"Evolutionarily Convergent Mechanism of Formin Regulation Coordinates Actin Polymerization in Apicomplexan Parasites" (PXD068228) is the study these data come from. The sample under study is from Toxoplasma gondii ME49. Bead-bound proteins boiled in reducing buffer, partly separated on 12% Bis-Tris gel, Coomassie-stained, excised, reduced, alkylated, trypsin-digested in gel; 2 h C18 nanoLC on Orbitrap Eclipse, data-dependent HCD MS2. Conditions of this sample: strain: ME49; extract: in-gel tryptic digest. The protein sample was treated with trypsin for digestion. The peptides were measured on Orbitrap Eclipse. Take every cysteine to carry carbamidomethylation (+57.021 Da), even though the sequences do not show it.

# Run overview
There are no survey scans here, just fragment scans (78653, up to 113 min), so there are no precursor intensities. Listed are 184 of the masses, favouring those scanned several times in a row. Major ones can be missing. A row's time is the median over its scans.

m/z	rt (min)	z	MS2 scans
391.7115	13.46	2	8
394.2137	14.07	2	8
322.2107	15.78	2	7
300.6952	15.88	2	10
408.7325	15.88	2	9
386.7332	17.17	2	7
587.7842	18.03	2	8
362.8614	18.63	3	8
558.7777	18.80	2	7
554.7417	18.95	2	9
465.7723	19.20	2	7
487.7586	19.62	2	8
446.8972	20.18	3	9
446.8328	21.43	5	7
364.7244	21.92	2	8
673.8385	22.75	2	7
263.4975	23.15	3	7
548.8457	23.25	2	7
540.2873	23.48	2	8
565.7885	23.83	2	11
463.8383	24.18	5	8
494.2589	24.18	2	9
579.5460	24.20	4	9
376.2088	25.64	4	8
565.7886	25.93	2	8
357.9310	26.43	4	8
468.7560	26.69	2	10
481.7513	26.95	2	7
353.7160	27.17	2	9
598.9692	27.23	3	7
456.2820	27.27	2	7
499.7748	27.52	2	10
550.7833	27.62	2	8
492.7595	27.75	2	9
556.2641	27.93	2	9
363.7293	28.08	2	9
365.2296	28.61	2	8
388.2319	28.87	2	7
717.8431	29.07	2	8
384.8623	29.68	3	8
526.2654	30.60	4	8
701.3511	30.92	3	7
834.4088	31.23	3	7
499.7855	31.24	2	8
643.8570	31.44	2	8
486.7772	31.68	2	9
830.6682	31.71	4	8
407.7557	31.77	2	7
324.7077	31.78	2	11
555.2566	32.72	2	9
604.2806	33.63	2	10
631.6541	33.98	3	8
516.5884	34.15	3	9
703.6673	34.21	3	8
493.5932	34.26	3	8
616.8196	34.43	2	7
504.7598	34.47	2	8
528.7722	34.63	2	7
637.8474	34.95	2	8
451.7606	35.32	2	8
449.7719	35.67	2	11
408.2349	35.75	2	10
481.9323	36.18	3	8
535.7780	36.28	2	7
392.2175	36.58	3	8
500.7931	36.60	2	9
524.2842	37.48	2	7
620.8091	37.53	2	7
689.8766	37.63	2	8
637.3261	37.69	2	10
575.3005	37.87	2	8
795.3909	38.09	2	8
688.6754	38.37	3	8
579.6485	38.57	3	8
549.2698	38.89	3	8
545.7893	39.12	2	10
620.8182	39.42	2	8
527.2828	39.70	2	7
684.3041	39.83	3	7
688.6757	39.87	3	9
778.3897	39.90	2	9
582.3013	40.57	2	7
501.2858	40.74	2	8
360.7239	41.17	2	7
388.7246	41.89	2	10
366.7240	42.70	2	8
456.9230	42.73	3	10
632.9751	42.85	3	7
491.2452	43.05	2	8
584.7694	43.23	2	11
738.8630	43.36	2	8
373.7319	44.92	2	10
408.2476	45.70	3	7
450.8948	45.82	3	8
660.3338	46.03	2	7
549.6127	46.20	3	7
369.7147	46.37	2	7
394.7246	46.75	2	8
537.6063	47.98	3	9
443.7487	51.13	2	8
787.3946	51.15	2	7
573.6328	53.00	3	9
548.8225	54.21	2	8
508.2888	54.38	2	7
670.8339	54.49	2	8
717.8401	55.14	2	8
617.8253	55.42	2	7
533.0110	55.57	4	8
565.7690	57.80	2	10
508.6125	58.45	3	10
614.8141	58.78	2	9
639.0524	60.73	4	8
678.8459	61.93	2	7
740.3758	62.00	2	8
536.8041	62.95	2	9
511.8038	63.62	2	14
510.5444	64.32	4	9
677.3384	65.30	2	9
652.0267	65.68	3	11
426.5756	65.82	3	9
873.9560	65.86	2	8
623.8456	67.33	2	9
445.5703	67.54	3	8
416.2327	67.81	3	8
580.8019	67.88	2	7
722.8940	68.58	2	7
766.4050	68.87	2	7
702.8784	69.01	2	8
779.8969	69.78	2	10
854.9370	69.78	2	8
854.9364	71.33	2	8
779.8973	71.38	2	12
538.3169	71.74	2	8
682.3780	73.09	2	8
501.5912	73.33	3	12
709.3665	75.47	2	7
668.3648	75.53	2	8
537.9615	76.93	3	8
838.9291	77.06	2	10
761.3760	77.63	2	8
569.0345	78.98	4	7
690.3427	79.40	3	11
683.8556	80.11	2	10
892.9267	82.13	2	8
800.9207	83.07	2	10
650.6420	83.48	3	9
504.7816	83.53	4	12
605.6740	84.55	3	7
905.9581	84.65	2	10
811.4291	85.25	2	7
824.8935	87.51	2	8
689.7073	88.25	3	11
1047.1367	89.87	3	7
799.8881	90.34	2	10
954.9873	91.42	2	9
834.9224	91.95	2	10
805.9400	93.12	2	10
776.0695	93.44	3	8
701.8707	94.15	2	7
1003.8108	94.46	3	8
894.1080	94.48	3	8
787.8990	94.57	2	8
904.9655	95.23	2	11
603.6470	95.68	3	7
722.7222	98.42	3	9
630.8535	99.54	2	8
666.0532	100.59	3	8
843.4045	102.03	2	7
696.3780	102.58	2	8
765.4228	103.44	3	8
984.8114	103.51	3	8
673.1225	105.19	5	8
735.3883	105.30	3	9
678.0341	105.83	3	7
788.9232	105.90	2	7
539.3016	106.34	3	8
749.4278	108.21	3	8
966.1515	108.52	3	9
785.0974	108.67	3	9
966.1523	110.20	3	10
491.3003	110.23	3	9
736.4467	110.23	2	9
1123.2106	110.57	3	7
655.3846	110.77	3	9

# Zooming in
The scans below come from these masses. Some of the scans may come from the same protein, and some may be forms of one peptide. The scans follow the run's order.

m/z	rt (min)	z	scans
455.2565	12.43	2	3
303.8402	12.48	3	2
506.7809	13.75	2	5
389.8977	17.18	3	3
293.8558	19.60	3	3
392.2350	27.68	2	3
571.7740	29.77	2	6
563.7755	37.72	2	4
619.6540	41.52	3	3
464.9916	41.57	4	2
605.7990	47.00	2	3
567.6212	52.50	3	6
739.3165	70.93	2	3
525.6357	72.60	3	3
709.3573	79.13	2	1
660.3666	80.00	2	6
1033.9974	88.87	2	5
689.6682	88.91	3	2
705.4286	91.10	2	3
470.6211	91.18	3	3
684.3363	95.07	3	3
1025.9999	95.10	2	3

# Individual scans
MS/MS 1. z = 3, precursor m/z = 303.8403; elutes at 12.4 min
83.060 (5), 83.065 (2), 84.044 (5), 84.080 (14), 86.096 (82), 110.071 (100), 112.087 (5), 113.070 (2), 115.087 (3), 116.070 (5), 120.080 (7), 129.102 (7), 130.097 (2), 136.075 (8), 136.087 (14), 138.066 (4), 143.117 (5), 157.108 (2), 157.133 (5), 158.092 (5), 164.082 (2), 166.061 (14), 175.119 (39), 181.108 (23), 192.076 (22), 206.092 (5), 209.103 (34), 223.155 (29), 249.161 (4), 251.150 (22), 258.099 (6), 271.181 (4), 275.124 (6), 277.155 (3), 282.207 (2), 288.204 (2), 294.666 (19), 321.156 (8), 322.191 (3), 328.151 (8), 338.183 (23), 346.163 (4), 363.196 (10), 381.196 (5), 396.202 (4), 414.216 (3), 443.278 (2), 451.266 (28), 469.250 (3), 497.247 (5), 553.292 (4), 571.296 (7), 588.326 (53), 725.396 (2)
Annotation: imm H (110.07) | imm L/I (86.10) | y4 (588.33) | y1 (175.12) | AH internal (209.10) | HI-CO internal (223.16) | y3 (451.27) | AH-CO internal (181.11) | y2 (338.18) | HI internal (251.15) | y4++ (294.67) | y5++ (363.20) | imm Y (136.08) | y2-NH3 (321.16) | y4-NH3 (571.30) | HH internal (275.12) | a2 (157.13) | y1-NH3 (158.09) | imm R-NH3 (112.09) | IY-CO internal (249.16) | AHH internal (346.16) | HIY internal (414.22) | b3 (322.19) | IY internal (277.16) | y1-H2O (157.11)
Proposed peptide: LAHHIYR
Probability correct: 99%
Other possibilities: -
From: Glutathione s-transferase, n-terminal domain containing protein (TGME49_306030, A0A125YIG5)

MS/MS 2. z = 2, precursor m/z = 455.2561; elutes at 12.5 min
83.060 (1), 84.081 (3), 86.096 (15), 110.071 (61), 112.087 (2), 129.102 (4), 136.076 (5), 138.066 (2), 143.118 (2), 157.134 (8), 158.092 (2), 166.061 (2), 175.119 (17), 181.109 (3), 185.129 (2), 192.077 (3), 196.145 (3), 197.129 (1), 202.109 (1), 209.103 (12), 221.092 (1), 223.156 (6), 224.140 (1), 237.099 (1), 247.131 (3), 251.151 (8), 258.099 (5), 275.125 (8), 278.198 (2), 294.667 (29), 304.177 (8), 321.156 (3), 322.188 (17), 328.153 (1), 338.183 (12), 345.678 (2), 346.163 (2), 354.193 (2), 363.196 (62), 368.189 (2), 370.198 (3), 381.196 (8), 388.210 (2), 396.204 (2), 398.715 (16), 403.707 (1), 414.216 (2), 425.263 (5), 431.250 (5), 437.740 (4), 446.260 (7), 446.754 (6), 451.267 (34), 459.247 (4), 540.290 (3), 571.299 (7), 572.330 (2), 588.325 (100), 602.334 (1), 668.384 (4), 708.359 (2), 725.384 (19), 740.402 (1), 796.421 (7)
The same neutral mass as scan 1, in a different charge state and at about the same time. Recurring here: that scan's b3, y1, y2, y3, y4, y4++ and y5++.
Annotation: y4 (588.33) | y5++ (363.20) | imm H (110.07) | y3 (451.27) | y4++ (294.67) | y5 (725.38) | b3 (322.19) | y1 (175.12) | y6++ (398.72) | imm L/I (86.10) | y2 (338.18) | AH internal (209.10) | HH internal (275.13) | HI internal (251.15) | a2 (157.13) | b3-H2O (304.18) | y6 (796.42) | y4-NH3 (571.30) | HI-CO internal (223.16) | a4 (431.25) | imm Y (136.08) | b4 (459.25) | y2-NH3 (321.16) | AH-CO internal (181.11) | HH-CO internal (247.13) | b2 (185.13) | AHH internal (346.16) | y1-NH3 (158.09) | HHI internal (388.21) | y5-NH3 (708.36) | HIY internal (414.22) | b5 (572.33) | imm R-NH3 (112.09)
Proposed peptide: LAHHIYR
Probability correct: 99%
Other possibilities: -
From: Glutathione s-transferase, n-terminal domain containing protein (TGME49_306030, A0A125YIG5)

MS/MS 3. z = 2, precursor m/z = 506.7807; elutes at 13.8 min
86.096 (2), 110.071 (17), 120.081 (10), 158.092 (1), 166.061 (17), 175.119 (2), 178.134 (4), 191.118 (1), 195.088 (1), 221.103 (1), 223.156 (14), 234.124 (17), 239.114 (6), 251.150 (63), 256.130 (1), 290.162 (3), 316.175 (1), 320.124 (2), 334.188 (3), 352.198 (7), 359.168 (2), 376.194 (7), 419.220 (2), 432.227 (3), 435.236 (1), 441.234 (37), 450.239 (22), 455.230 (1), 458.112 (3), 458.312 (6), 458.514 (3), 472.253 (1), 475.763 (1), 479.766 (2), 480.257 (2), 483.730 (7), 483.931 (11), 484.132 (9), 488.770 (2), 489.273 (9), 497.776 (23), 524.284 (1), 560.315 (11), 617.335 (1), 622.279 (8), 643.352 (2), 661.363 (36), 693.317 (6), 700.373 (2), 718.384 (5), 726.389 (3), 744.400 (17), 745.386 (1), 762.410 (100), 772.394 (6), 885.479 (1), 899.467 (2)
Annotation: y8 (762.41) | b2 (251.15) | y9-H2O++ (441.23) | y7 (661.36) | precursor-H2O++ (497.78) | y9++ (450.24) | y8-H2O (744.40) | imm H (110.07) | a2 (223.16) | y6 (560.32) | y5 (489.27) | b3 (352.20) | y4 (376.19) | HT internal (239.11) | b3-H2O (334.19) | y7-H2O (643.35) | imm L/I (86.10) | y1 (175.12) | y9 (899.47) | y4-NH3 (359.17) | y8-NH3 (745.39) | b5 (524.28) | y5-NH3 (472.25) | y1-NH3 (158.09) | b4-H2O (435.24) | HT-H2O internal (221.10)
Proposed peptide: LHTTAIGSGR
Probability correct: 99%
Other possibilities: -
From: Glutathione s-transferase, n-terminal domain containing protein (TGME49_306030, A0A125YIG5)

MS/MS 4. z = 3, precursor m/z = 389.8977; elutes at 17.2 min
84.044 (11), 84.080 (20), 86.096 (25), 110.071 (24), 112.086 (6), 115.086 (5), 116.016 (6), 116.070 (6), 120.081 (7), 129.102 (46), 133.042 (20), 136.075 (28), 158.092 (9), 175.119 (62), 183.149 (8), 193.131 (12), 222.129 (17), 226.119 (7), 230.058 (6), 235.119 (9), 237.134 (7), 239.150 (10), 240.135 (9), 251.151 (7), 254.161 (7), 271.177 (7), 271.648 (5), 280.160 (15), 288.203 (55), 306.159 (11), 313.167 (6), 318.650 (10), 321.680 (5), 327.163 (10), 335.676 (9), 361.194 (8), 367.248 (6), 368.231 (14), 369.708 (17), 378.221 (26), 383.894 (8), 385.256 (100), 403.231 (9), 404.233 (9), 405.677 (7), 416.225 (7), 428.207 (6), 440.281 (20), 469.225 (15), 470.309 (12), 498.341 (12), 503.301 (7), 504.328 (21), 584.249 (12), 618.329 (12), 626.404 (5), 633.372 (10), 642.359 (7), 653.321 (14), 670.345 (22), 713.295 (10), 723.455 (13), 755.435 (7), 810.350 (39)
Annotation: y3 (385.26) | y1 (175.12) | y2 (288.20) | imm L/I (86.10) | b5 (670.35) | y8++ (504.33) | imm K-NH3 (84.08) | y7++ (440.28) | a1 (133.04) | y3-NH3 (368.23) | b5-NH3 (653.32) | y6 (723.46) | y3++ (193.13) | y4 (498.34) | imm Q-NH3 (84.04) | b5-NH3++ (327.16) | y1-NH3 (158.09) | b5++ (335.68) | precursor-H2O+++ (383.89) | y2-NH3 (271.18) | RP internal (254.16) | PQ internal (226.12) | y3-H2O (367.25) | b3-NH3 (428.21) | imm R-NH3 (112.09) | y5 (626.40) | b4++ (271.65)
Proposed peptide: CKRPQIPLR
Probability correct: 99%
Other possibilities: -
From: Glutathione s-transferase, n-terminal domain containing protein (TGME49_306030, A0A125YIG5)
Probably mixed in: TQKPEDYMR (3+), giving y2 (306.16) | y3 (469.23) | y4 (584.25) | y5 (713.30) | y6 (810.35)

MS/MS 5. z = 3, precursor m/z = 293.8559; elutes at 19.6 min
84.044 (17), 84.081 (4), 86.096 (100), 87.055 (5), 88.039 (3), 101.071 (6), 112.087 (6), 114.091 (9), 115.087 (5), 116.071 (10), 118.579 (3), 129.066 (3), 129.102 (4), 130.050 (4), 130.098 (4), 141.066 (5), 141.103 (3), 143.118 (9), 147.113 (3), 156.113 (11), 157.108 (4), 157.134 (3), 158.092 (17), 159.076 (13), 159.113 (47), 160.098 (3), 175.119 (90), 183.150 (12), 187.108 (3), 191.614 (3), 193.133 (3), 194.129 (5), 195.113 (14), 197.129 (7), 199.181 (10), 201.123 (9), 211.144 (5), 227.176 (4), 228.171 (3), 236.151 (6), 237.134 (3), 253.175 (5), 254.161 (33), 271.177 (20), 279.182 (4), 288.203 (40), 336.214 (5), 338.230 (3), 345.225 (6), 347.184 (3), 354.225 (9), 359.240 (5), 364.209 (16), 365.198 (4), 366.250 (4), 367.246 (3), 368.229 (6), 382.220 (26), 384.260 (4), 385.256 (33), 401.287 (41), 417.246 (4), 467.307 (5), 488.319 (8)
Compared with scan 4, the neutral mass is about 288.13 Da lighter. Recurring here: scan 4's y1, y2, y3 and y3++. Moved by the same mass, divided by the ion's charge: that scan's b5 to 382.22 (b3 here), b5++ to 191.61 (b3++ here).
Annotation: imm L/I (86.10) | y1 (175.12) | y2 (288.20) | y3 (385.26) | b2 (254.16) | b3 (382.22) | y2-NH3 (271.18) | imm Q-NH3 (84.04) | y1-NH3 (158.09) | b3-H2O (364.21) | IP-CO internal (183.15) | a3 (354.23) | imm Q (101.07) | imm R-NH3 (112.09) | b2-H2O (236.15) | y3-NH3 (368.23) | IP internal (211.14) | y1-H2O (157.11) | b3-NH3 (365.20) | b3++ (191.61) | b2-NH3 (237.13) | y3++ (193.13) | b2-H2O++ (118.58) | y3-H2O (367.25)
Proposed peptide: RPQIPLR
Probability correct: 95%
Other possibilities: -
From: Glutathione s-transferase, n-terminal domain containing protein (TGME49_306030, A0A125YIG5)

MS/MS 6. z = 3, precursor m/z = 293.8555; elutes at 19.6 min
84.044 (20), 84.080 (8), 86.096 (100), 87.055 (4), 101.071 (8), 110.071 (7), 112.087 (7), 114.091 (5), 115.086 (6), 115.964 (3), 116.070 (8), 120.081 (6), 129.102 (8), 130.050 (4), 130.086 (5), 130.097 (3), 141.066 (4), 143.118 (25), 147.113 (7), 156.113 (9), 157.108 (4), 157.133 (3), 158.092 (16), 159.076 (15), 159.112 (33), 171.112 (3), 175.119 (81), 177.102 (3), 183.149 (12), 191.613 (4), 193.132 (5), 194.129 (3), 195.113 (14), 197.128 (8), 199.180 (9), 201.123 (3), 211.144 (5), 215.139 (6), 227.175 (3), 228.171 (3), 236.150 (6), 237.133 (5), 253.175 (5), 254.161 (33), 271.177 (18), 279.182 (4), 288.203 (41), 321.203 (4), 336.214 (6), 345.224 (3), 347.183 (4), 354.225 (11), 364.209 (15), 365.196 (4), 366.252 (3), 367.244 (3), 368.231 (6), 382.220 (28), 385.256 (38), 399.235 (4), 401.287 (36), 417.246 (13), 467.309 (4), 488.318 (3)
Same precursor as scan 5 and at about the same time. Recurring here: scan 5's b2, b3, b3++, y1, y2, y3 and y3++.
Annotation: imm L/I (86.10) | y1 (175.12) | y2 (288.20) | y3 (385.26) | b2 (254.16) | b3 (382.22) | imm Q-NH3 (84.04) | y2-NH3 (271.18) | y1-NH3 (158.09) | b3-H2O (364.21) | IP-CO internal (183.15) | a3 (354.23) | imm Q (101.07) | imm R-NH3 (112.09) | b2-H2O (236.15) | y3-NH3 (368.23) | IP internal (211.14) | y3++ (193.13) | b2-NH3 (237.13) | b3++ (191.61) | y1-H2O (157.11) | b3-NH3 (365.20) | y3-H2O (367.24)
Proposed peptide: RPQIPLR
Probability correct: 98%
Other possibilities: -
From: Glutathione s-transferase, n-terminal domain containing protein (TGME49_306030, A0A125YIG5)

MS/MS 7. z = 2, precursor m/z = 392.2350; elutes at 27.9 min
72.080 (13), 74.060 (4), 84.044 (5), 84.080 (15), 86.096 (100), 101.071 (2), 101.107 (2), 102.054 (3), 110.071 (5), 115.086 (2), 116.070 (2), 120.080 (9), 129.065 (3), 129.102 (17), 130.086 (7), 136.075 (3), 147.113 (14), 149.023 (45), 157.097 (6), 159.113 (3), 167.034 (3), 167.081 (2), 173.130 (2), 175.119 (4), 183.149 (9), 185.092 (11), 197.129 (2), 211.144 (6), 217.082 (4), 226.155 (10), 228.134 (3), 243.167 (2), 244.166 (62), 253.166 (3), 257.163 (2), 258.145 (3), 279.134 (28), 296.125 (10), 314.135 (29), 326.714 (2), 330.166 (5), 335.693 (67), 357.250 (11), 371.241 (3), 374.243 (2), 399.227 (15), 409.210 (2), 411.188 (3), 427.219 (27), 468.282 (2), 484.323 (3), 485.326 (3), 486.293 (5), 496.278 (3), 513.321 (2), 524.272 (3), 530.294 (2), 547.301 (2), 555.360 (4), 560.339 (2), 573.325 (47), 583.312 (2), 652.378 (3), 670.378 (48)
Annotation: imm L/I (86.10) | y6++ (335.69) | y2 (244.17) | y6 (670.38) | y5 (573.33) | PSE internal (314.14) | b4 (427.22) | y1-H2O (129.10) | imm K-NH3 (84.08) | a4 (399.23) | y1 (147.11) | y3 (357.25) | PS internal (185.09) | PSE-H2O internal (296.13) | y2-H2O (226.16) | a2 (183.15) | y1-NH3 (130.09) | PS-CO internal (157.10) | b2 (211.14) | y4 (486.29) | imm E-H2O (84.04) | SEL internal (330.17) | SE internal (217.08) | PSELP internal (524.27) | imm E (102.05) | PS-H2O internal (167.08) | b4-H2O (409.21) | imm K (101.11) | y4-H2O (468.28)
Proposed peptide: IPSELPK
Probability correct: 99%
Other possibilities: -
From: Glutathione s-transferase, n-terminal domain containing protein (TGME49_306030, A0A125YIG5)

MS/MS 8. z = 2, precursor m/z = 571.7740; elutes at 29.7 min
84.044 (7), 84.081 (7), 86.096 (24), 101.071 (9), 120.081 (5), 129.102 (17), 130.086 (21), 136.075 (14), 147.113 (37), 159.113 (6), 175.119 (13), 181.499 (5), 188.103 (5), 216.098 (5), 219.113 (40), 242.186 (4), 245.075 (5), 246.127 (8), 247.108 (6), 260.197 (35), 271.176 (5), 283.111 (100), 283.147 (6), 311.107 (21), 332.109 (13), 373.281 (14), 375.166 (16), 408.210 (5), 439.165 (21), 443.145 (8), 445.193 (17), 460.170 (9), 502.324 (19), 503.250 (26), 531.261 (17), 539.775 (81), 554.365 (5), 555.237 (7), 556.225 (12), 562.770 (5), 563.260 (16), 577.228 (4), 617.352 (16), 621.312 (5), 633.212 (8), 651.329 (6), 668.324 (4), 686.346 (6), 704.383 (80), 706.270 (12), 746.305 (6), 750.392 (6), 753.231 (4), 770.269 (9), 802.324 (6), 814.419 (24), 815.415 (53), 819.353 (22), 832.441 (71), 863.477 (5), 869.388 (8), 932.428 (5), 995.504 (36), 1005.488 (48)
Annotation: a2 (283.11) | precursor-CH4SO++ (539.78) | y6 (704.38) | y7 (832.44) | y7-NH3 (815.42) | y1 (147.11) | y8 (995.50) | y2 (260.20) | imm L/I (86.10) | b7-CH4SO (819.35) | b3 (439.17) | y1-NH3 (130.09) | b2 (311.11) | y4 (502.32) | SDEI internal (445.19) | y1-H2O (129.10) | b3-CH4SO (375.17) | y5 (617.35) | precursor-NH3++ (563.26) | imm Y (136.08) | y3 (373.28) | SDE internal (332.11) | b6-CH4SO (706.27) | b6 (770.27) | QSDE internal (460.17) | imm Q (101.07) | imm K-NH3 (84.08) | imm E-H2O (84.04) | b2-CH4SO (247.11) | QS internal (216.10) | QS-CO internal (188.10) | precursor-H2O++ (562.77) | y7-NH3++ (408.21) | DE internal (245.08) | b5-CH4SO (577.23) | y2-H2O (242.19)
Proposed peptide: M(ox)YQSDEIIK
Probability correct: 99%
Other possibilities: -
From: Glutathione s-transferase, n-terminal domain containing protein (TGME49_306030, A0A125YIG5)

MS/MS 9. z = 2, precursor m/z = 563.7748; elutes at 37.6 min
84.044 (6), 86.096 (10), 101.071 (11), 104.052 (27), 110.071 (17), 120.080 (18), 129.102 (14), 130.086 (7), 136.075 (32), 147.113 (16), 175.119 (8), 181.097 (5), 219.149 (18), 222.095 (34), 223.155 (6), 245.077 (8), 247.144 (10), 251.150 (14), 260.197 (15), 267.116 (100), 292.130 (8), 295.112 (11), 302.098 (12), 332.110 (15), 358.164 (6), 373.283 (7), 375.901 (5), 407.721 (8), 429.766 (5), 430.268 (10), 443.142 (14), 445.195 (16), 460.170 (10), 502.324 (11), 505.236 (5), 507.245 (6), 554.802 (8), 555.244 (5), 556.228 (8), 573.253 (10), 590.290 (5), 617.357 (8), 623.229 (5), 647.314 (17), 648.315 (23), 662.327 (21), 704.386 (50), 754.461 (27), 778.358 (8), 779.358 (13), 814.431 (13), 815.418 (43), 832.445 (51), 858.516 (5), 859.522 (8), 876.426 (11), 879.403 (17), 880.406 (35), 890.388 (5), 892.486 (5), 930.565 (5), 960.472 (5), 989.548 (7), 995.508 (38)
Compared with scan 8, the neutral mass is about 16.00 Da lighter. Recurring here: scan 8's y1, y2, y3, y4, y5, y6, y7 and y8. Shifted by that mass: that scan's b2 to 295.11.
Annotation: a2 (267.12) | y7 (832.45) | y6 (704.39) | y7-NH3 (815.42) | y8 (995.51) | imm Y (136.08) | imm M (104.05) | y1 (147.11) | SDEI internal (445.20) | y2 (260.20) | SDE internal (332.11) | y1-H2O (129.10) | y7-H2O (814.43) | y4 (502.32) | imm Q (101.07) | b2 (295.11) | QSDE internal (460.17) | imm L/I (86.10) | y7-H2O++ (407.72) | YQ internal (292.13) | y5 (617.36) | DE internal (245.08) | y3 (373.28) | y1-NH3 (130.09) | imm E-H2O (84.04) | DEI internal (358.16)
Proposed peptide: MYQSDEIIK
Probability correct: 99%
Other possibilities: -
From: Glutathione s-transferase, n-terminal domain containing protein (TGME49_306030, A0A125YIG5)

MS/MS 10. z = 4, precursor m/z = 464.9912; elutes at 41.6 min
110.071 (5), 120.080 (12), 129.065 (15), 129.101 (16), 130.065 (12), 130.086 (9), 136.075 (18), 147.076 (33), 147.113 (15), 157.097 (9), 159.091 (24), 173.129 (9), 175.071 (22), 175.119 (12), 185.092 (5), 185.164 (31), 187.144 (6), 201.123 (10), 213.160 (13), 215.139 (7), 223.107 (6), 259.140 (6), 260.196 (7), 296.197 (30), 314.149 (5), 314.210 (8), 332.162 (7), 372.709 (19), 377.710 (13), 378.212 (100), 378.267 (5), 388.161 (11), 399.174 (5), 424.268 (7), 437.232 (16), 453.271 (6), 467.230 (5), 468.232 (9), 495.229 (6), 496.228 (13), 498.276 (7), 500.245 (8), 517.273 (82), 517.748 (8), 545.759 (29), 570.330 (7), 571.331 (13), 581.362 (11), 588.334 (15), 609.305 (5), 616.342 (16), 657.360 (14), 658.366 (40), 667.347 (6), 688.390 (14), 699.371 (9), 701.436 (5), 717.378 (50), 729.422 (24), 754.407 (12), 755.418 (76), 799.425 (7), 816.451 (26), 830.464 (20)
Annotation: y10++ (545.76) | imm W (159.09) | y7++ (372.71) | y8++ (437.23) | y1 (175.12) | b5 (581.36) | y4-NH3 (498.28)
Proposed peptide: KPLELWGCEASAPSRR
Probability correct: 90%
Other possibilities: ITKTTCFWTTVQVDR with an M+1 precursor (5%)
From: Glutathione s-transferase, n-terminal domain containing protein (TGME49_306030, A0A125YIG5)

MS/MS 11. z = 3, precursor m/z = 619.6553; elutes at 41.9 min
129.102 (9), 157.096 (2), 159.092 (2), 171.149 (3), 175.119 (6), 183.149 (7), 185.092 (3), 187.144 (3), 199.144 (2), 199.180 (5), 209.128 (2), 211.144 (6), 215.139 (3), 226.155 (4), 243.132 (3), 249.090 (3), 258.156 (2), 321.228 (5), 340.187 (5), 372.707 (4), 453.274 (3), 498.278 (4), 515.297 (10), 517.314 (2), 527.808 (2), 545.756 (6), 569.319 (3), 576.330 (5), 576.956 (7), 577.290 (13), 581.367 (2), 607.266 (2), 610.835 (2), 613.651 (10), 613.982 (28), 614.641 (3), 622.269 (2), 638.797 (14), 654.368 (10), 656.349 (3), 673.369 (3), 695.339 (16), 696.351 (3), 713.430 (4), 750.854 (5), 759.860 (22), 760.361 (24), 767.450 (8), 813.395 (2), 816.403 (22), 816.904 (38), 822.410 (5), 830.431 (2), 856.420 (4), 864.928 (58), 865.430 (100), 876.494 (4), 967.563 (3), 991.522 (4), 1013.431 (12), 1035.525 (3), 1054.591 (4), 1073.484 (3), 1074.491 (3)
The same neutral mass as scan 10, at another charge and at about the same time. The peaks in common include that scan's b5, y1, y7++ and y10++.
Annotation: y15++ isotope (865.43) | y15++ (864.93) | y14++ isotope (816.90) | precursor-NH3+++ (613.98) | y13++ isotope (760.36) | y14++ (816.40) | y13++ (759.86) | y12++ (695.34) | y11++ (638.80) | y15+++ isotope (577.29) | precursor-H2O+++ (613.65) | b6 (767.45) | PL-CO internal (183.15) | y15+++ (576.96) | y1 (175.12) | y10++ (545.76) | PL internal (211.14) | PLE internal (340.19) | b3-H2O (321.23) | y13-H2O++ (750.85) | y8-NH3 (856.42) | y4-NH3 (498.28) | b2 (226.16) | y7++ (372.71) | y5-NH3 (569.32) | PS internal (185.09) | y10-NH3 isotope (1074.49) | y6 (673.37) | LE-CO internal (215.14) | LE internal (243.13) | y10-NH3 (1073.48) | PLEL internal (453.27) | y6-NH3 (656.35) | PS-CO internal (157.10) | b5 (581.37) | b2-NH3 (209.13) | imm W (159.09) | y4++ (258.16)
Proposed peptide: KPLELWGCEASAPSRR
Probability correct: 99%
Other possibilities: -
From: Glutathione s-transferase, n-terminal domain containing protein (TGME49_306030, A0A125YIG5)

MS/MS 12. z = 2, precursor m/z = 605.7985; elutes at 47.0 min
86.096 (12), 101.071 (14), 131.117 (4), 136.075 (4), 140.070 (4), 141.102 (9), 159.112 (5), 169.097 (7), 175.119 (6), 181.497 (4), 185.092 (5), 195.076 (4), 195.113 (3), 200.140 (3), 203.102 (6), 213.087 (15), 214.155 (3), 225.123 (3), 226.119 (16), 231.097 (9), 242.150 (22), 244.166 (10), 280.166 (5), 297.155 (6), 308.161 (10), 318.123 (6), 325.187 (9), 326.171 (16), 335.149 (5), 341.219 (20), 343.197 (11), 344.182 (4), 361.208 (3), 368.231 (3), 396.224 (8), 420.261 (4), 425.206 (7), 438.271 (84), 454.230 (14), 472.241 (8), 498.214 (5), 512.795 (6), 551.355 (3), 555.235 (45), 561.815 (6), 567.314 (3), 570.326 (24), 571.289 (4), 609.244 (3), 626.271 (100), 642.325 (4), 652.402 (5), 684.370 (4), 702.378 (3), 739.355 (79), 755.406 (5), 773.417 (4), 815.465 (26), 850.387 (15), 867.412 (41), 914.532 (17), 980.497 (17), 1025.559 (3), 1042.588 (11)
Annotation: y5 (626.27) | y6 (739.36) | y4 (555.24) | y7 (867.41) | LQ internal (242.15) | y8 (980.50) | b3-H2O (326.17) | b2-H2O (213.09) | y7-NH3 (850.39) | b4-H2O (454.23) | imm Q (101.07) | imm L/I (86.10) | TLQ internal (343.20) | b2 (231.10) | TLQ-H2O internal (325.19) | b4 (472.24) | y1 (175.12) | y2-NH3 (318.12) | a2 (203.10) | y2 (335.15) | y3 (498.21) | b3 (344.18) | imm Y (136.08) | b5-H2O (567.31) | LQ-CO internal (214.16) | y5-NH3 (609.24)
Proposed peptide: ETLQIAGYCR
Probability correct: 99%
Other possibilities: -
From: Glutathione s-transferase, n-terminal domain containing protein (TGME49_306030, A0A125YIG5)

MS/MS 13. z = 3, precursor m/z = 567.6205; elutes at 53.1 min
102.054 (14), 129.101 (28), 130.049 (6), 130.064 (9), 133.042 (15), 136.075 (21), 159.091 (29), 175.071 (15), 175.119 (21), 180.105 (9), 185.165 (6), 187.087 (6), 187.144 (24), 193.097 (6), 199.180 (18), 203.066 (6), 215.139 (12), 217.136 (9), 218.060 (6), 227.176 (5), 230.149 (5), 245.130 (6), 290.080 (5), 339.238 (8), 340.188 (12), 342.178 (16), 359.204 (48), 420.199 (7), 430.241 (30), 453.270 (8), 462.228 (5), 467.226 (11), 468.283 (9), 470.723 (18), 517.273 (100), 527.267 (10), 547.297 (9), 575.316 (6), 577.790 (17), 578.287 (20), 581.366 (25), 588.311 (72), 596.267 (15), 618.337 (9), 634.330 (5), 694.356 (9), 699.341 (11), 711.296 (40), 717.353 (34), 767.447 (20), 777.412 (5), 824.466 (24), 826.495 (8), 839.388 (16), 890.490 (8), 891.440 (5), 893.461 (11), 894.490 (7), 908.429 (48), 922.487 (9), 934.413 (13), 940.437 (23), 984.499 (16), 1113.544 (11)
Relative to scan 11, this peptide measures about 156.10 Da lighter. Shared peaks include scan 11's b5, b6 and y1. Shifted by that mass, divided by the ion's charge: that scan's y4++ to 180.11 (y3++ here), y6 to 517.27 (y5 here).
Annotation: y5 (517.27) | y6 (588.31) | y3 (359.20) | y7 (717.35) | y4 (430.24) | imm W (159.09) | b5 (581.37) | b7 (824.47) | y1 (175.12) | b6 (767.45) | y3-NH3 (342.18) | b8 (984.50) | imm C(cam) (133.04) | imm E (102.05) | y9 (934.41) | PLE internal (340.19) | b9 (1113.54) | y7-H2O (699.34) | b4 (468.28) | y3++ (180.11) | PLEL internal (453.27) | b3 (339.24) | GC internal (218.06) | CE internal (290.08)
Proposed peptide: KPLELWGCEASAPSR
Probability correct: 99%
Other possibilities: -
From: Glutathione s-transferase, n-terminal domain containing protein (TGME49_306030, A0A125YIG5)

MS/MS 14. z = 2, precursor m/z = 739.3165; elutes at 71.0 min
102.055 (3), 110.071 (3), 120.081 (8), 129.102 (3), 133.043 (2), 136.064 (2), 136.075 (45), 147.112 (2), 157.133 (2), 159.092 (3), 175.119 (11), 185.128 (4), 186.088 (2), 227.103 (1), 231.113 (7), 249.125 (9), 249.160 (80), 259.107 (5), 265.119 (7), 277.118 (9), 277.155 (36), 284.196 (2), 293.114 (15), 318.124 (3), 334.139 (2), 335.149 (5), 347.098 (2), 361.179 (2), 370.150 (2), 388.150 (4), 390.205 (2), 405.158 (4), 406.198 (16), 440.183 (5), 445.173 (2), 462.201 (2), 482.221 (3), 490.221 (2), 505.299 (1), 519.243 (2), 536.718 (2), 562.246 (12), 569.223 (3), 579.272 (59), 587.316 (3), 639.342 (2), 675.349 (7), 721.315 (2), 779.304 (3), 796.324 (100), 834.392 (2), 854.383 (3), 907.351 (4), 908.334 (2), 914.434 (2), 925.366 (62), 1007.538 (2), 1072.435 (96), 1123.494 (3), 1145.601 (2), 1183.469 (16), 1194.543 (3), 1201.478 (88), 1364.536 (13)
Annotation: y6 (796.32) | y8 (1072.44) | y9 (1201.48) | a2 (249.16) | y7 (925.37) | y4 (579.27) | imm Y (136.08) | b2 (277.16) | b3 (406.20) | y9-H2O (1183.47) | YE internal (293.11) | y10 (1364.54) | y4-NH3 (562.25) | y1 (175.12) | EF internal (277.12) | EF-CO internal (249.13) | imm F (120.08) | YE-CO internal (265.12) | EF-H2O internal (259.11) | y2 (335.15) | YEF internal (440.18) | y7-H2O (907.35) | CPF internal (405.16) | y2-NH3 (318.12) | y6-NH3 (779.30) | y3 (482.22) | YEFE internal (569.22) | imm E (102.06) | imm C(cam) (133.04) | FEG internal (334.14) | y5++ (370.15) | y7-NH3 (908.33) | y8++ (536.72) | b6-H2O (721.32)
Proposed peptide: LYEFEGCPFCR
Probability correct: 99%
Other possibilities: -
From: Glutathione s-transferase, n-terminal domain containing protein (TGME49_306030, A0A125YIG5)

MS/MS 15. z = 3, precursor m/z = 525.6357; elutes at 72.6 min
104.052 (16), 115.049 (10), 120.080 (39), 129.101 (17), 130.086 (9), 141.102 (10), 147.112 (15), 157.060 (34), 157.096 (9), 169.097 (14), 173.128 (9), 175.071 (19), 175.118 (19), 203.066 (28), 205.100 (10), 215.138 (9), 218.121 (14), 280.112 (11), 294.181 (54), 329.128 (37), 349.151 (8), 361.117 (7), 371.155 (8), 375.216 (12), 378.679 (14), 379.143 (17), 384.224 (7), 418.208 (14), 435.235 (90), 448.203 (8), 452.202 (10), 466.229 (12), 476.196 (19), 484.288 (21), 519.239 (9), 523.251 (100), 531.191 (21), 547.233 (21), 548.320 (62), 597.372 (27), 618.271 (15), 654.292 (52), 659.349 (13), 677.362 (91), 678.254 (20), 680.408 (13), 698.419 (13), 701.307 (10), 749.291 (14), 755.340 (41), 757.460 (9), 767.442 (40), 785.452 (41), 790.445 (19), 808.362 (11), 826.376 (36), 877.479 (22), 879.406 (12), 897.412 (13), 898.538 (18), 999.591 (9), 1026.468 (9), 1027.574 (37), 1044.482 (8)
Annotation: y5 (677.36) | y3 (435.24) | y4 (548.32) | b7 (785.45) | b7-H2O (767.44) | b2-NH3++ (120.08) | b9 (1027.57) | b5 (597.37) | y7 (877.48) | b4 (484.29) | y6 (790.45) | y1 (175.12) | b8 (898.54) | y3++ (218.12) | y3-NH3 (418.21) | b6-H2O (680.41) | b6 (698.42) | y5-H2O (659.35) | a7 (757.46) | LT internal (215.14) | b7-H2O++ (384.22)
Proposed peptide: VREVLTSLELPYR
Probability correct: 99%
Other possibilities: -
From: Glutathione s-transferase, n-terminal domain containing protein (TGME49_306030, A0A125YIG5)

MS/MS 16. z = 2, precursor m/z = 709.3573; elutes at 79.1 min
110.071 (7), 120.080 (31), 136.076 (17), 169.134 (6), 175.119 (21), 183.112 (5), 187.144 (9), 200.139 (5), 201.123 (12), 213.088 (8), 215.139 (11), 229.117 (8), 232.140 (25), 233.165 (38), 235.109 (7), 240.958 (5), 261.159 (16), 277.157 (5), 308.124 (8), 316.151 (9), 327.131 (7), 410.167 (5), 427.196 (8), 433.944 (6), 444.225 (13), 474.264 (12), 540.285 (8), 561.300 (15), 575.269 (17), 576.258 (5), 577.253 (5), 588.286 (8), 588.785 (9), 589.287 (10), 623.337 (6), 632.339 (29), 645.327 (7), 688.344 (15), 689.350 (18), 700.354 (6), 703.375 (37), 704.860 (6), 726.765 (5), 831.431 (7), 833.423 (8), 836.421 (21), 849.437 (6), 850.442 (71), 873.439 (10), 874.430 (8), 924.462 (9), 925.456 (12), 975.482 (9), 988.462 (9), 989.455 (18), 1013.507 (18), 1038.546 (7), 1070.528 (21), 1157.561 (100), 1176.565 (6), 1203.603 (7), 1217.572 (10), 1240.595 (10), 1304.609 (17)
Annotation: y11 (1157.56) | y8 (850.44) | a2 (233.17) | y7 (703.38) | imm F (120.08) | y6 (632.34) | y10 (1070.53) | y1 (175.12) | y9 (1013.51) | imm Y (136.08) | b2 (261.16) | y5 (561.30) | y4 (474.26) | SGY internal (308.12) | y8-NH3 (833.42) | FS internal (235.11) | precursor-H2O++ (700.35)
Proposed peptide: LFSGYFAASGLER
Probability correct: 99%
Other possibilities: -
From: Glutathione s-transferase, n-terminal domain containing protein (TGME49_306030, A0A125YIG5)

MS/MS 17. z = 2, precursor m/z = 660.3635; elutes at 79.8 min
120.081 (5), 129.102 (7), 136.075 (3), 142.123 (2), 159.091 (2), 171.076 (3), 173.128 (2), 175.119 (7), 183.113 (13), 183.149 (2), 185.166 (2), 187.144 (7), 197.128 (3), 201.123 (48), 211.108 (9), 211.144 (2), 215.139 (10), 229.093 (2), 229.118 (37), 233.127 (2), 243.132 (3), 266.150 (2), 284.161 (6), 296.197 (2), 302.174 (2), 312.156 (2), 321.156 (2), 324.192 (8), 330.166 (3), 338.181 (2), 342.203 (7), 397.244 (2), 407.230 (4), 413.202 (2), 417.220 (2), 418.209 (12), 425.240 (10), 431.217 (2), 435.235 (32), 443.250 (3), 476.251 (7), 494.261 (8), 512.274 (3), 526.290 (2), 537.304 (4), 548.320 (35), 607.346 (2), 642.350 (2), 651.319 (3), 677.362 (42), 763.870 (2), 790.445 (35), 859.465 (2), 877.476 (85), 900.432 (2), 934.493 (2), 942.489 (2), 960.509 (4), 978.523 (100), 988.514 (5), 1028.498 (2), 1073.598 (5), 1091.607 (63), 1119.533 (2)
Relative to scan 15, this peptide measures about 255.17 Da lighter. Recurring here: that scan's y1, y3, y4, y5, y6 and y7. Shifted by that mass: that scan's b4 to 229.12 (b2 here), b5 to 342.20 (b3 here), b6 to 443.25 (b4 here).
Annotation: y8 (978.52) | y7 (877.48) | y9 (1091.61) | a2 (201.12) | y5 (677.36) | b2 (229.12) | y4 (548.32) | y6 (790.45) | y3 (435.24) | y3-NH3 (418.21) | b4-H2O (425.24) | LT internal (215.14) | b2-H2O (211.11) | b3-H2O (324.19) | b3 (342.20) | y1 (175.12) | LT-CO internal (187.14) | y9-H2O (1073.60) | y8-H2O (960.51) | y9-H2O++ (537.30) | SLE internal (330.17) | LT-H2O internal (197.13) | LE internal (243.13) | imm Y (136.08) | b5-H2O (512.27) | b4 (443.25) | LP-CO internal (183.15) | LP internal (211.14) | y2 (338.18) | y7-H2O (859.47) | SLE-H2O internal (312.16) | TSLE internal (431.22) | y2-NH3 (321.16)
Proposed peptide: EVLTSLELPYR
Probability correct: 99%
Other possibilities: -
From: Glutathione s-transferase, n-terminal domain containing protein (TGME49_306030, A0A125YIG5)

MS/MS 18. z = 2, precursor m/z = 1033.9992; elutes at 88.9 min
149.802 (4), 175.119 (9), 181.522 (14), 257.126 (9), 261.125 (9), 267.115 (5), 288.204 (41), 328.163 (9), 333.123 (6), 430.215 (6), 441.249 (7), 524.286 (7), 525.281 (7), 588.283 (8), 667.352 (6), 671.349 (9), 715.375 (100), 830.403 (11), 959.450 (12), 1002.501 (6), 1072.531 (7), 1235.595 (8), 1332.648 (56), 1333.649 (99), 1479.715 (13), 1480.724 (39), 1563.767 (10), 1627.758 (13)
Annotation: y6 (715.38) | y11 (1332.65) | y2 (288.20) | y12 (1479.72) | y8 (959.45) | y7 (830.40) | y1 (175.12) | PY internal (261.13) | b5 (328.16) | b4 (257.13) | b8-CH4SO (671.35) | y10 (1235.60) | b7 (588.28) | b7-CH4SO (524.29) | y9 (1072.53) | b6 (441.25)
Proposed peptide: AAGGALM(ox)FPYLEDPNTDIR
Probability correct: 99%
Other possibilities: -
From: Glutathione s-transferase, n-terminal domain containing protein (TGME49_306030, A0A125YIG5)

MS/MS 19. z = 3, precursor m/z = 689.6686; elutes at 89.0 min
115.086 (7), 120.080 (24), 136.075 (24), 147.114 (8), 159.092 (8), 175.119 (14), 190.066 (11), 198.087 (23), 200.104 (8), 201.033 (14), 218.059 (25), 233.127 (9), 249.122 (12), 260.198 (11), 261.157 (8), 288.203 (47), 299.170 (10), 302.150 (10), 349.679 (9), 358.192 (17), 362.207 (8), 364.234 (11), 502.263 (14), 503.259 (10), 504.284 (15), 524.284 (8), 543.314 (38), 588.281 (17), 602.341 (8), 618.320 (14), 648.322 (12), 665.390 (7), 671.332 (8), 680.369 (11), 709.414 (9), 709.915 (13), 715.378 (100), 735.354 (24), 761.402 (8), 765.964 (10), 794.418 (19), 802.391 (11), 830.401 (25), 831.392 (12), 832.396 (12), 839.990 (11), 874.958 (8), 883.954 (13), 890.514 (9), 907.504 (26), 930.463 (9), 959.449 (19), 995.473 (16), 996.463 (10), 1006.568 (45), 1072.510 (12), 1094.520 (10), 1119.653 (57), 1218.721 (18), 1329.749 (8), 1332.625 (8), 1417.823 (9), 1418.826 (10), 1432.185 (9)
Same neutral mass as scan 18, in a different charge state and at about the same time. Shared peaks include scan 18's b7, y1, y2, y6, y7, y8, y9 and y11.
Annotation: y6 (715.38) | y2 (288.20) | y7 (830.40) | imm F (120.08) | b8 (735.35) | imm Y (136.08) | y8 (959.45) | y6++ (358.19) | b7 (588.28) | b10 (995.47) | y4 (504.28) | y1 (175.12) | y5 (618.32) | b9 (832.40) | y9 (1072.51) | GGAL internal (299.17) | y6-NH3++ (349.68) | y11 (1332.63) | b7-CH4SO (524.28) | b3 (200.10) | a2 (115.09)
Proposed peptide: AAGGALM(ox)FPYLEDPNTDIR
Probability correct: 99%
Other possibilities: -
From: Glutathione s-transferase, n-terminal domain containing protein (TGME49_306030, A0A125YIG5)
Probably mixed in: GCATFLAQVIVLNHPGEIK (3+), giving y1 (147.11) | b2 (218.06) | y2 (260.20) | y5 (543.31) | y6 (680.37) | y7 (794.42) | y8 (907.50) | y9 (1006.57) | y10 (1119.65) | y11 (1218.72) | y13 (1417.82)

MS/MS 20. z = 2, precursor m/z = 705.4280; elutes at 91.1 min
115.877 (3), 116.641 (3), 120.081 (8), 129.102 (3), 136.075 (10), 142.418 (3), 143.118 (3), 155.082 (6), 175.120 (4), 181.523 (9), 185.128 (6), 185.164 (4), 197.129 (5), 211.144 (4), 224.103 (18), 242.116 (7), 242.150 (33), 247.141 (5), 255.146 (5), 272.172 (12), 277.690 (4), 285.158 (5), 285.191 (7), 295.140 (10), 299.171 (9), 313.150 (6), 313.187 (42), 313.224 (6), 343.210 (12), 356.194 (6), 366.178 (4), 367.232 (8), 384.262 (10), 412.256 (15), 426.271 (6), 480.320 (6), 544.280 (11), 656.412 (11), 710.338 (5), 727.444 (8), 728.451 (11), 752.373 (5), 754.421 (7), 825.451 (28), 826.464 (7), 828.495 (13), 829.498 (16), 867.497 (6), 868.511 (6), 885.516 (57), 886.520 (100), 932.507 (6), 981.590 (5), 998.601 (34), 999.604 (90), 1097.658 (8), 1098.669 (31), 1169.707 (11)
Annotation: y9 (885.52) | b4 (313.19) | y10 (998.60) | b3 (242.15) | b5 (412.26) | y8 (828.50) | y2 (272.17) | y3 (343.21) | y6 (656.41) | a5 (384.26) | y7 (727.44) | a4 (285.19) | y2-NH3 (255.15) | y1 (175.12)
Proposed peptide: GALAVLGTASLLAPR
Probability correct: 99%
Other possibilities: -
From: Glutathione s-transferase, n-terminal domain containing protein (TGME49_306030, A0A125YIG5)

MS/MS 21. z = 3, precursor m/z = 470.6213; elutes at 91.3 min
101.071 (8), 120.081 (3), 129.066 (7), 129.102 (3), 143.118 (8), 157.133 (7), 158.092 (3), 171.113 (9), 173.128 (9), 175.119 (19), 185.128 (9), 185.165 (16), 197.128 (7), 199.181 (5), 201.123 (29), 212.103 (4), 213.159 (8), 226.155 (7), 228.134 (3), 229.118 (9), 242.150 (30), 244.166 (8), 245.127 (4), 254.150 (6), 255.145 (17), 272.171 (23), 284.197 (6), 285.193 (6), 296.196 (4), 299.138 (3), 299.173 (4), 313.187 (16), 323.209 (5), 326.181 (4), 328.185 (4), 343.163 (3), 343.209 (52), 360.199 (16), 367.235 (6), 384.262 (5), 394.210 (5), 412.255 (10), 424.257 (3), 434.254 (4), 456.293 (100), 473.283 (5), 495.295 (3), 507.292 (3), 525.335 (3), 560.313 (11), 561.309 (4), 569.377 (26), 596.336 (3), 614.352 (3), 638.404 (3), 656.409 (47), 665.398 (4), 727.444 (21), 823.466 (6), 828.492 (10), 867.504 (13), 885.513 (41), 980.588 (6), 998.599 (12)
The same neutral mass as scan 20, in a different charge state and at about the same time. The peaks in common include scan 20's y1, y2, y3, y6, y7, y8, y9 and y10.
Annotation: y4 (456.29) | y3 (343.21) | y6 (656.41) | y9 (885.51) | b3 (242.15) | SL internal (201.12) | y5 (569.38) | y2 (272.17) | y7 (727.44) | y1 (175.12) | y2-NH3 (255.15) | b4 (313.19) | VL-CO internal (185.17) | y9-H2O (867.50) | y10 (998.60) | y8 (828.49) | b5 (412.26) | AV internal (171.11) | SL-CO internal (173.13) | AL internal (185.13) | a2 (101.07) | AV-CO internal (143.12) | VL internal (213.16) | AL-CO internal (157.13) | b2 (129.07) | y10-H2O (980.59) | LAV internal (284.20) | y5++ (285.19) | b10-H2O (823.47) | a5 (384.26) | y3-NH3 (326.18) | b8-H2O (665.40) | y9-H2O++ (434.25) | b6 (525.34) | y1-NH3 (158.09) | y6-H2O (638.40)
Proposed peptide: GALAVLGTASLLAPR
Probability correct: 99%
Other possibilities: -
From: Glutathione s-transferase, n-terminal domain containing protein (TGME49_306030, A0A125YIG5)

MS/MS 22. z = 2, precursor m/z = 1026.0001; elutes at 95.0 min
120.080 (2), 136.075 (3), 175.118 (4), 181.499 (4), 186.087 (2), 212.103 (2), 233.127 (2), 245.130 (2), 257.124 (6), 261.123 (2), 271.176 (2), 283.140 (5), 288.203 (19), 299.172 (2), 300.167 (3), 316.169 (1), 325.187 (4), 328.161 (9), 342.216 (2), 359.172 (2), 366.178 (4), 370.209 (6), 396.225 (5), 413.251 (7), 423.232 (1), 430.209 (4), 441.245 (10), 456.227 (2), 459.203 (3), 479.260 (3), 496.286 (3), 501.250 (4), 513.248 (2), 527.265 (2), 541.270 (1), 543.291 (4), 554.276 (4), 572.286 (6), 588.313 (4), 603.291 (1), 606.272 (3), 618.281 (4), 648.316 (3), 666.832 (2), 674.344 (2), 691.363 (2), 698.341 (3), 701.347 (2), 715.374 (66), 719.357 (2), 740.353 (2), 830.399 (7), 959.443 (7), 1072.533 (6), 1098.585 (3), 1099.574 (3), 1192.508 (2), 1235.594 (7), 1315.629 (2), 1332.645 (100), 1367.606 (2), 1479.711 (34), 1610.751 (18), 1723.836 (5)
Compared with scan 18, the neutral mass is about 16.00 Da lighter. Shared peaks include that scan's y2, y6, y7, y8, y9, y10, y11 and y12. Shifted by that mass: scan 18's b7 to 572.29.
Annotation: y11 (1332.65) | y6 (715.37) | y12 (1479.71) | y2 (288.20) | y13 (1610.75) | b6 (441.25) | b5 (328.16) | y7 (830.40) | y8 (959.44) | y10 (1235.59) | a6 (413.25) | b7 (572.29) | y9 (1072.53) | b4 (257.12) | y14 (1723.84) | y1 (175.12) | PYLED internal (618.28) | b7-H2O (554.28) | a5 (300.17) | imm Y (136.08) | y6-NH3 (698.34) | y12++ (740.35) | GGAL internal (299.17) | PY internal (261.12) | b8-H2O (701.35) | PN internal (212.10) | AGG internal (186.09) | b8 (719.36) | LM internal (245.13) | y2-NH3 (271.18) | a8 (691.36) | imm F (120.08) | PY-CO internal (233.13) | ALM internal (316.17) | b6-H2O (423.23)
Proposed peptide: AAGGALMFPYLEDPNTDIR
Probability correct: 99%
Other possibilities: -
From: Glutathione s-transferase, n-terminal domain containing protein (TGME49_306030, A0A125YIG5)

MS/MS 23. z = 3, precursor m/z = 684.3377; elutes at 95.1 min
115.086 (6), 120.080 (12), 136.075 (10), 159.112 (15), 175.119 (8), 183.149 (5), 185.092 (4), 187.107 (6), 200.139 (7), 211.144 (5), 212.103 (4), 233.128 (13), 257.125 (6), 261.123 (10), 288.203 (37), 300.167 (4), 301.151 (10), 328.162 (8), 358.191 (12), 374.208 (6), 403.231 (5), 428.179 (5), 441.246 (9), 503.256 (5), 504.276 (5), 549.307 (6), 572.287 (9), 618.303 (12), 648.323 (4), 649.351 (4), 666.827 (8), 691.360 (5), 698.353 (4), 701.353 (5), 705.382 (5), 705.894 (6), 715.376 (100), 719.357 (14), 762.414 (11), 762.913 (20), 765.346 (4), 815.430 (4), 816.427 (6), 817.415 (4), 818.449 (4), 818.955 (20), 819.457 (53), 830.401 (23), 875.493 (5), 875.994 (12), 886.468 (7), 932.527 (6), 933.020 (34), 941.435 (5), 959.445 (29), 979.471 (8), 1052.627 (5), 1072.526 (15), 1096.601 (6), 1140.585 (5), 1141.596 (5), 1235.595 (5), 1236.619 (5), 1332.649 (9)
Same neutral mass as scan 22, at another charge and at about the same time. The peaks in common include scan 22's y1, y2, y6, y7, y8, y9, y10 and y11.
Annotation: y6 (715.38) | y2 (288.20) | y8 (959.45) | y7 (830.40) | y9 (1072.53) | b8 (719.36) | PY-CO internal (233.13) | y6++ (358.19) | y10++ (618.30) | imm F (120.08) | imm Y (136.08) | PY internal (261.12) | y5-NH3++ (301.15) | b7 (572.29) | b6 (441.25) | y11 (1332.65) | y1 (175.12) | b10 (979.47) | y11++ (666.83) | b5 (328.16) | a2 (115.09) | PYL internal (374.21) | b4 (257.13) | DPNT internal (428.18) | y8-H2O (941.44) | y3 (403.23) | y4 (504.28) | y10 (1235.60) | a8 (691.36) | y6-NH3 (698.35) | a5 (300.17) | PN internal (212.10)
Proposed peptide: AAGGALMFPYLEDPNTDIR
Probability correct: 99%
Other possibilities: -
From: Glutathione s-transferase, n-terminal domain containing protein (TGME49_306030, A0A125YIG5)

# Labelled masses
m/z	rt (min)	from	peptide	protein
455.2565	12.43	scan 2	LAHHIYR	Glutathione s-transferase, n-terminal domain containing protein (A0A125YIG5)
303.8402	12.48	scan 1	LAHHIYR	Glutathione s-transferase, n-terminal domain containing protein (A0A125YIG5)
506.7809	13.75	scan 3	LHTTAIGSGR	Glutathione s-transferase, n-terminal domain containing protein (A0A125YIG5)
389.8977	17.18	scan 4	CKRPQIPLR	Glutathione s-transferase, n-terminal domain containing protein (A0A125YIG5)
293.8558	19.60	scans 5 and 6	RPQIPLR	Glutathione s-transferase, n-terminal domain containing protein (A0A125YIG5)
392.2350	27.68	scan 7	IPSELPK	Glutathione s-transferase, n-terminal domain containing protein (A0A125YIG5)
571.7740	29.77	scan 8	M(ox)YQSDEIIK	Glutathione s-transferase, n-terminal domain containing protein (A0A125YIG5)
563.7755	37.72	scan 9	MYQSDEIIK	Glutathione s-transferase, n-terminal domain containing protein (A0A125YIG5)
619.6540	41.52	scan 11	KPLELWGCEASAPSRR	Glutathione s-transferase, n-terminal domain containing protein (A0A125YIG5)
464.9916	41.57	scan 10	KPLELWGCEASAPSRR	Glutathione s-transferase, n-terminal domain containing protein (A0A125YIG5)
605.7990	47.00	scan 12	ETLQIAGYCR	Glutathione s-transferase, n-terminal domain containing protein (A0A125YIG5)
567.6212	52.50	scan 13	KPLELWGCEASAPSR	Glutathione s-transferase, n-terminal domain containing protein (A0A125YIG5)
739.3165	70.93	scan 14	LYEFEGCPFCR	Glutathione s-transferase, n-terminal domain containing protein (A0A125YIG5)
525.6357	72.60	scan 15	VREVLTSLELPYR	Glutathione s-transferase, n-terminal domain containing protein (A0A125YIG5)
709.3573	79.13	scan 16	LFSGYFAASGLER	Glutathione s-transferase, n-terminal domain containing protein (A0A125YIG5)
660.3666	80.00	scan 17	EVLTSLELPYR	Glutathione s-transferase, n-terminal domain containing protein (A0A125YIG5)
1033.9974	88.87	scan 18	AAGGALM(ox)FPYLEDPNTDIR	Glutathione s-transferase, n-terminal domain containing protein (A0A125YIG5)
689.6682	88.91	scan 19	AAGGALM(ox)FPYLEDPNTDIR	Glutathione s-transferase, n-terminal domain containing protein (A0A125YIG5)
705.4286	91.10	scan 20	GALAVLGTASLLAPR	Glutathione s-transferase, n-terminal domain containing protein (A0A125YIG5)
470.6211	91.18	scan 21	GALAVLGTASLLAPR	Glutathione s-transferase, n-terminal domain containing protein (A0A125YIG5)
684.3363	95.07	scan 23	AAGGALMFPYLEDPNTDIR	Glutathione s-transferase, n-terminal domain containing protein (A0A125YIG5)
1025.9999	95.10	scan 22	AAGGALMFPYLEDPNTDIR	Glutathione s-transferase, n-terminal domain containing protein (A0A125YIG5)

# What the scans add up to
- Scans 1, 2, 3, 4, 5, 6, 7, 8, 9, 10, 11, 12, 13, 14, 15, 16, 17, 18, 19, 20, 21, 22 and 23: 15 peptides of Glutathione s-transferase, n-terminal domain containing protein (TGME49_306030, A0A125YIG5). These scans cover residues 3-9, 15-29, 66-98, 119-128, 138-165 and 211-256 of its 333 residues.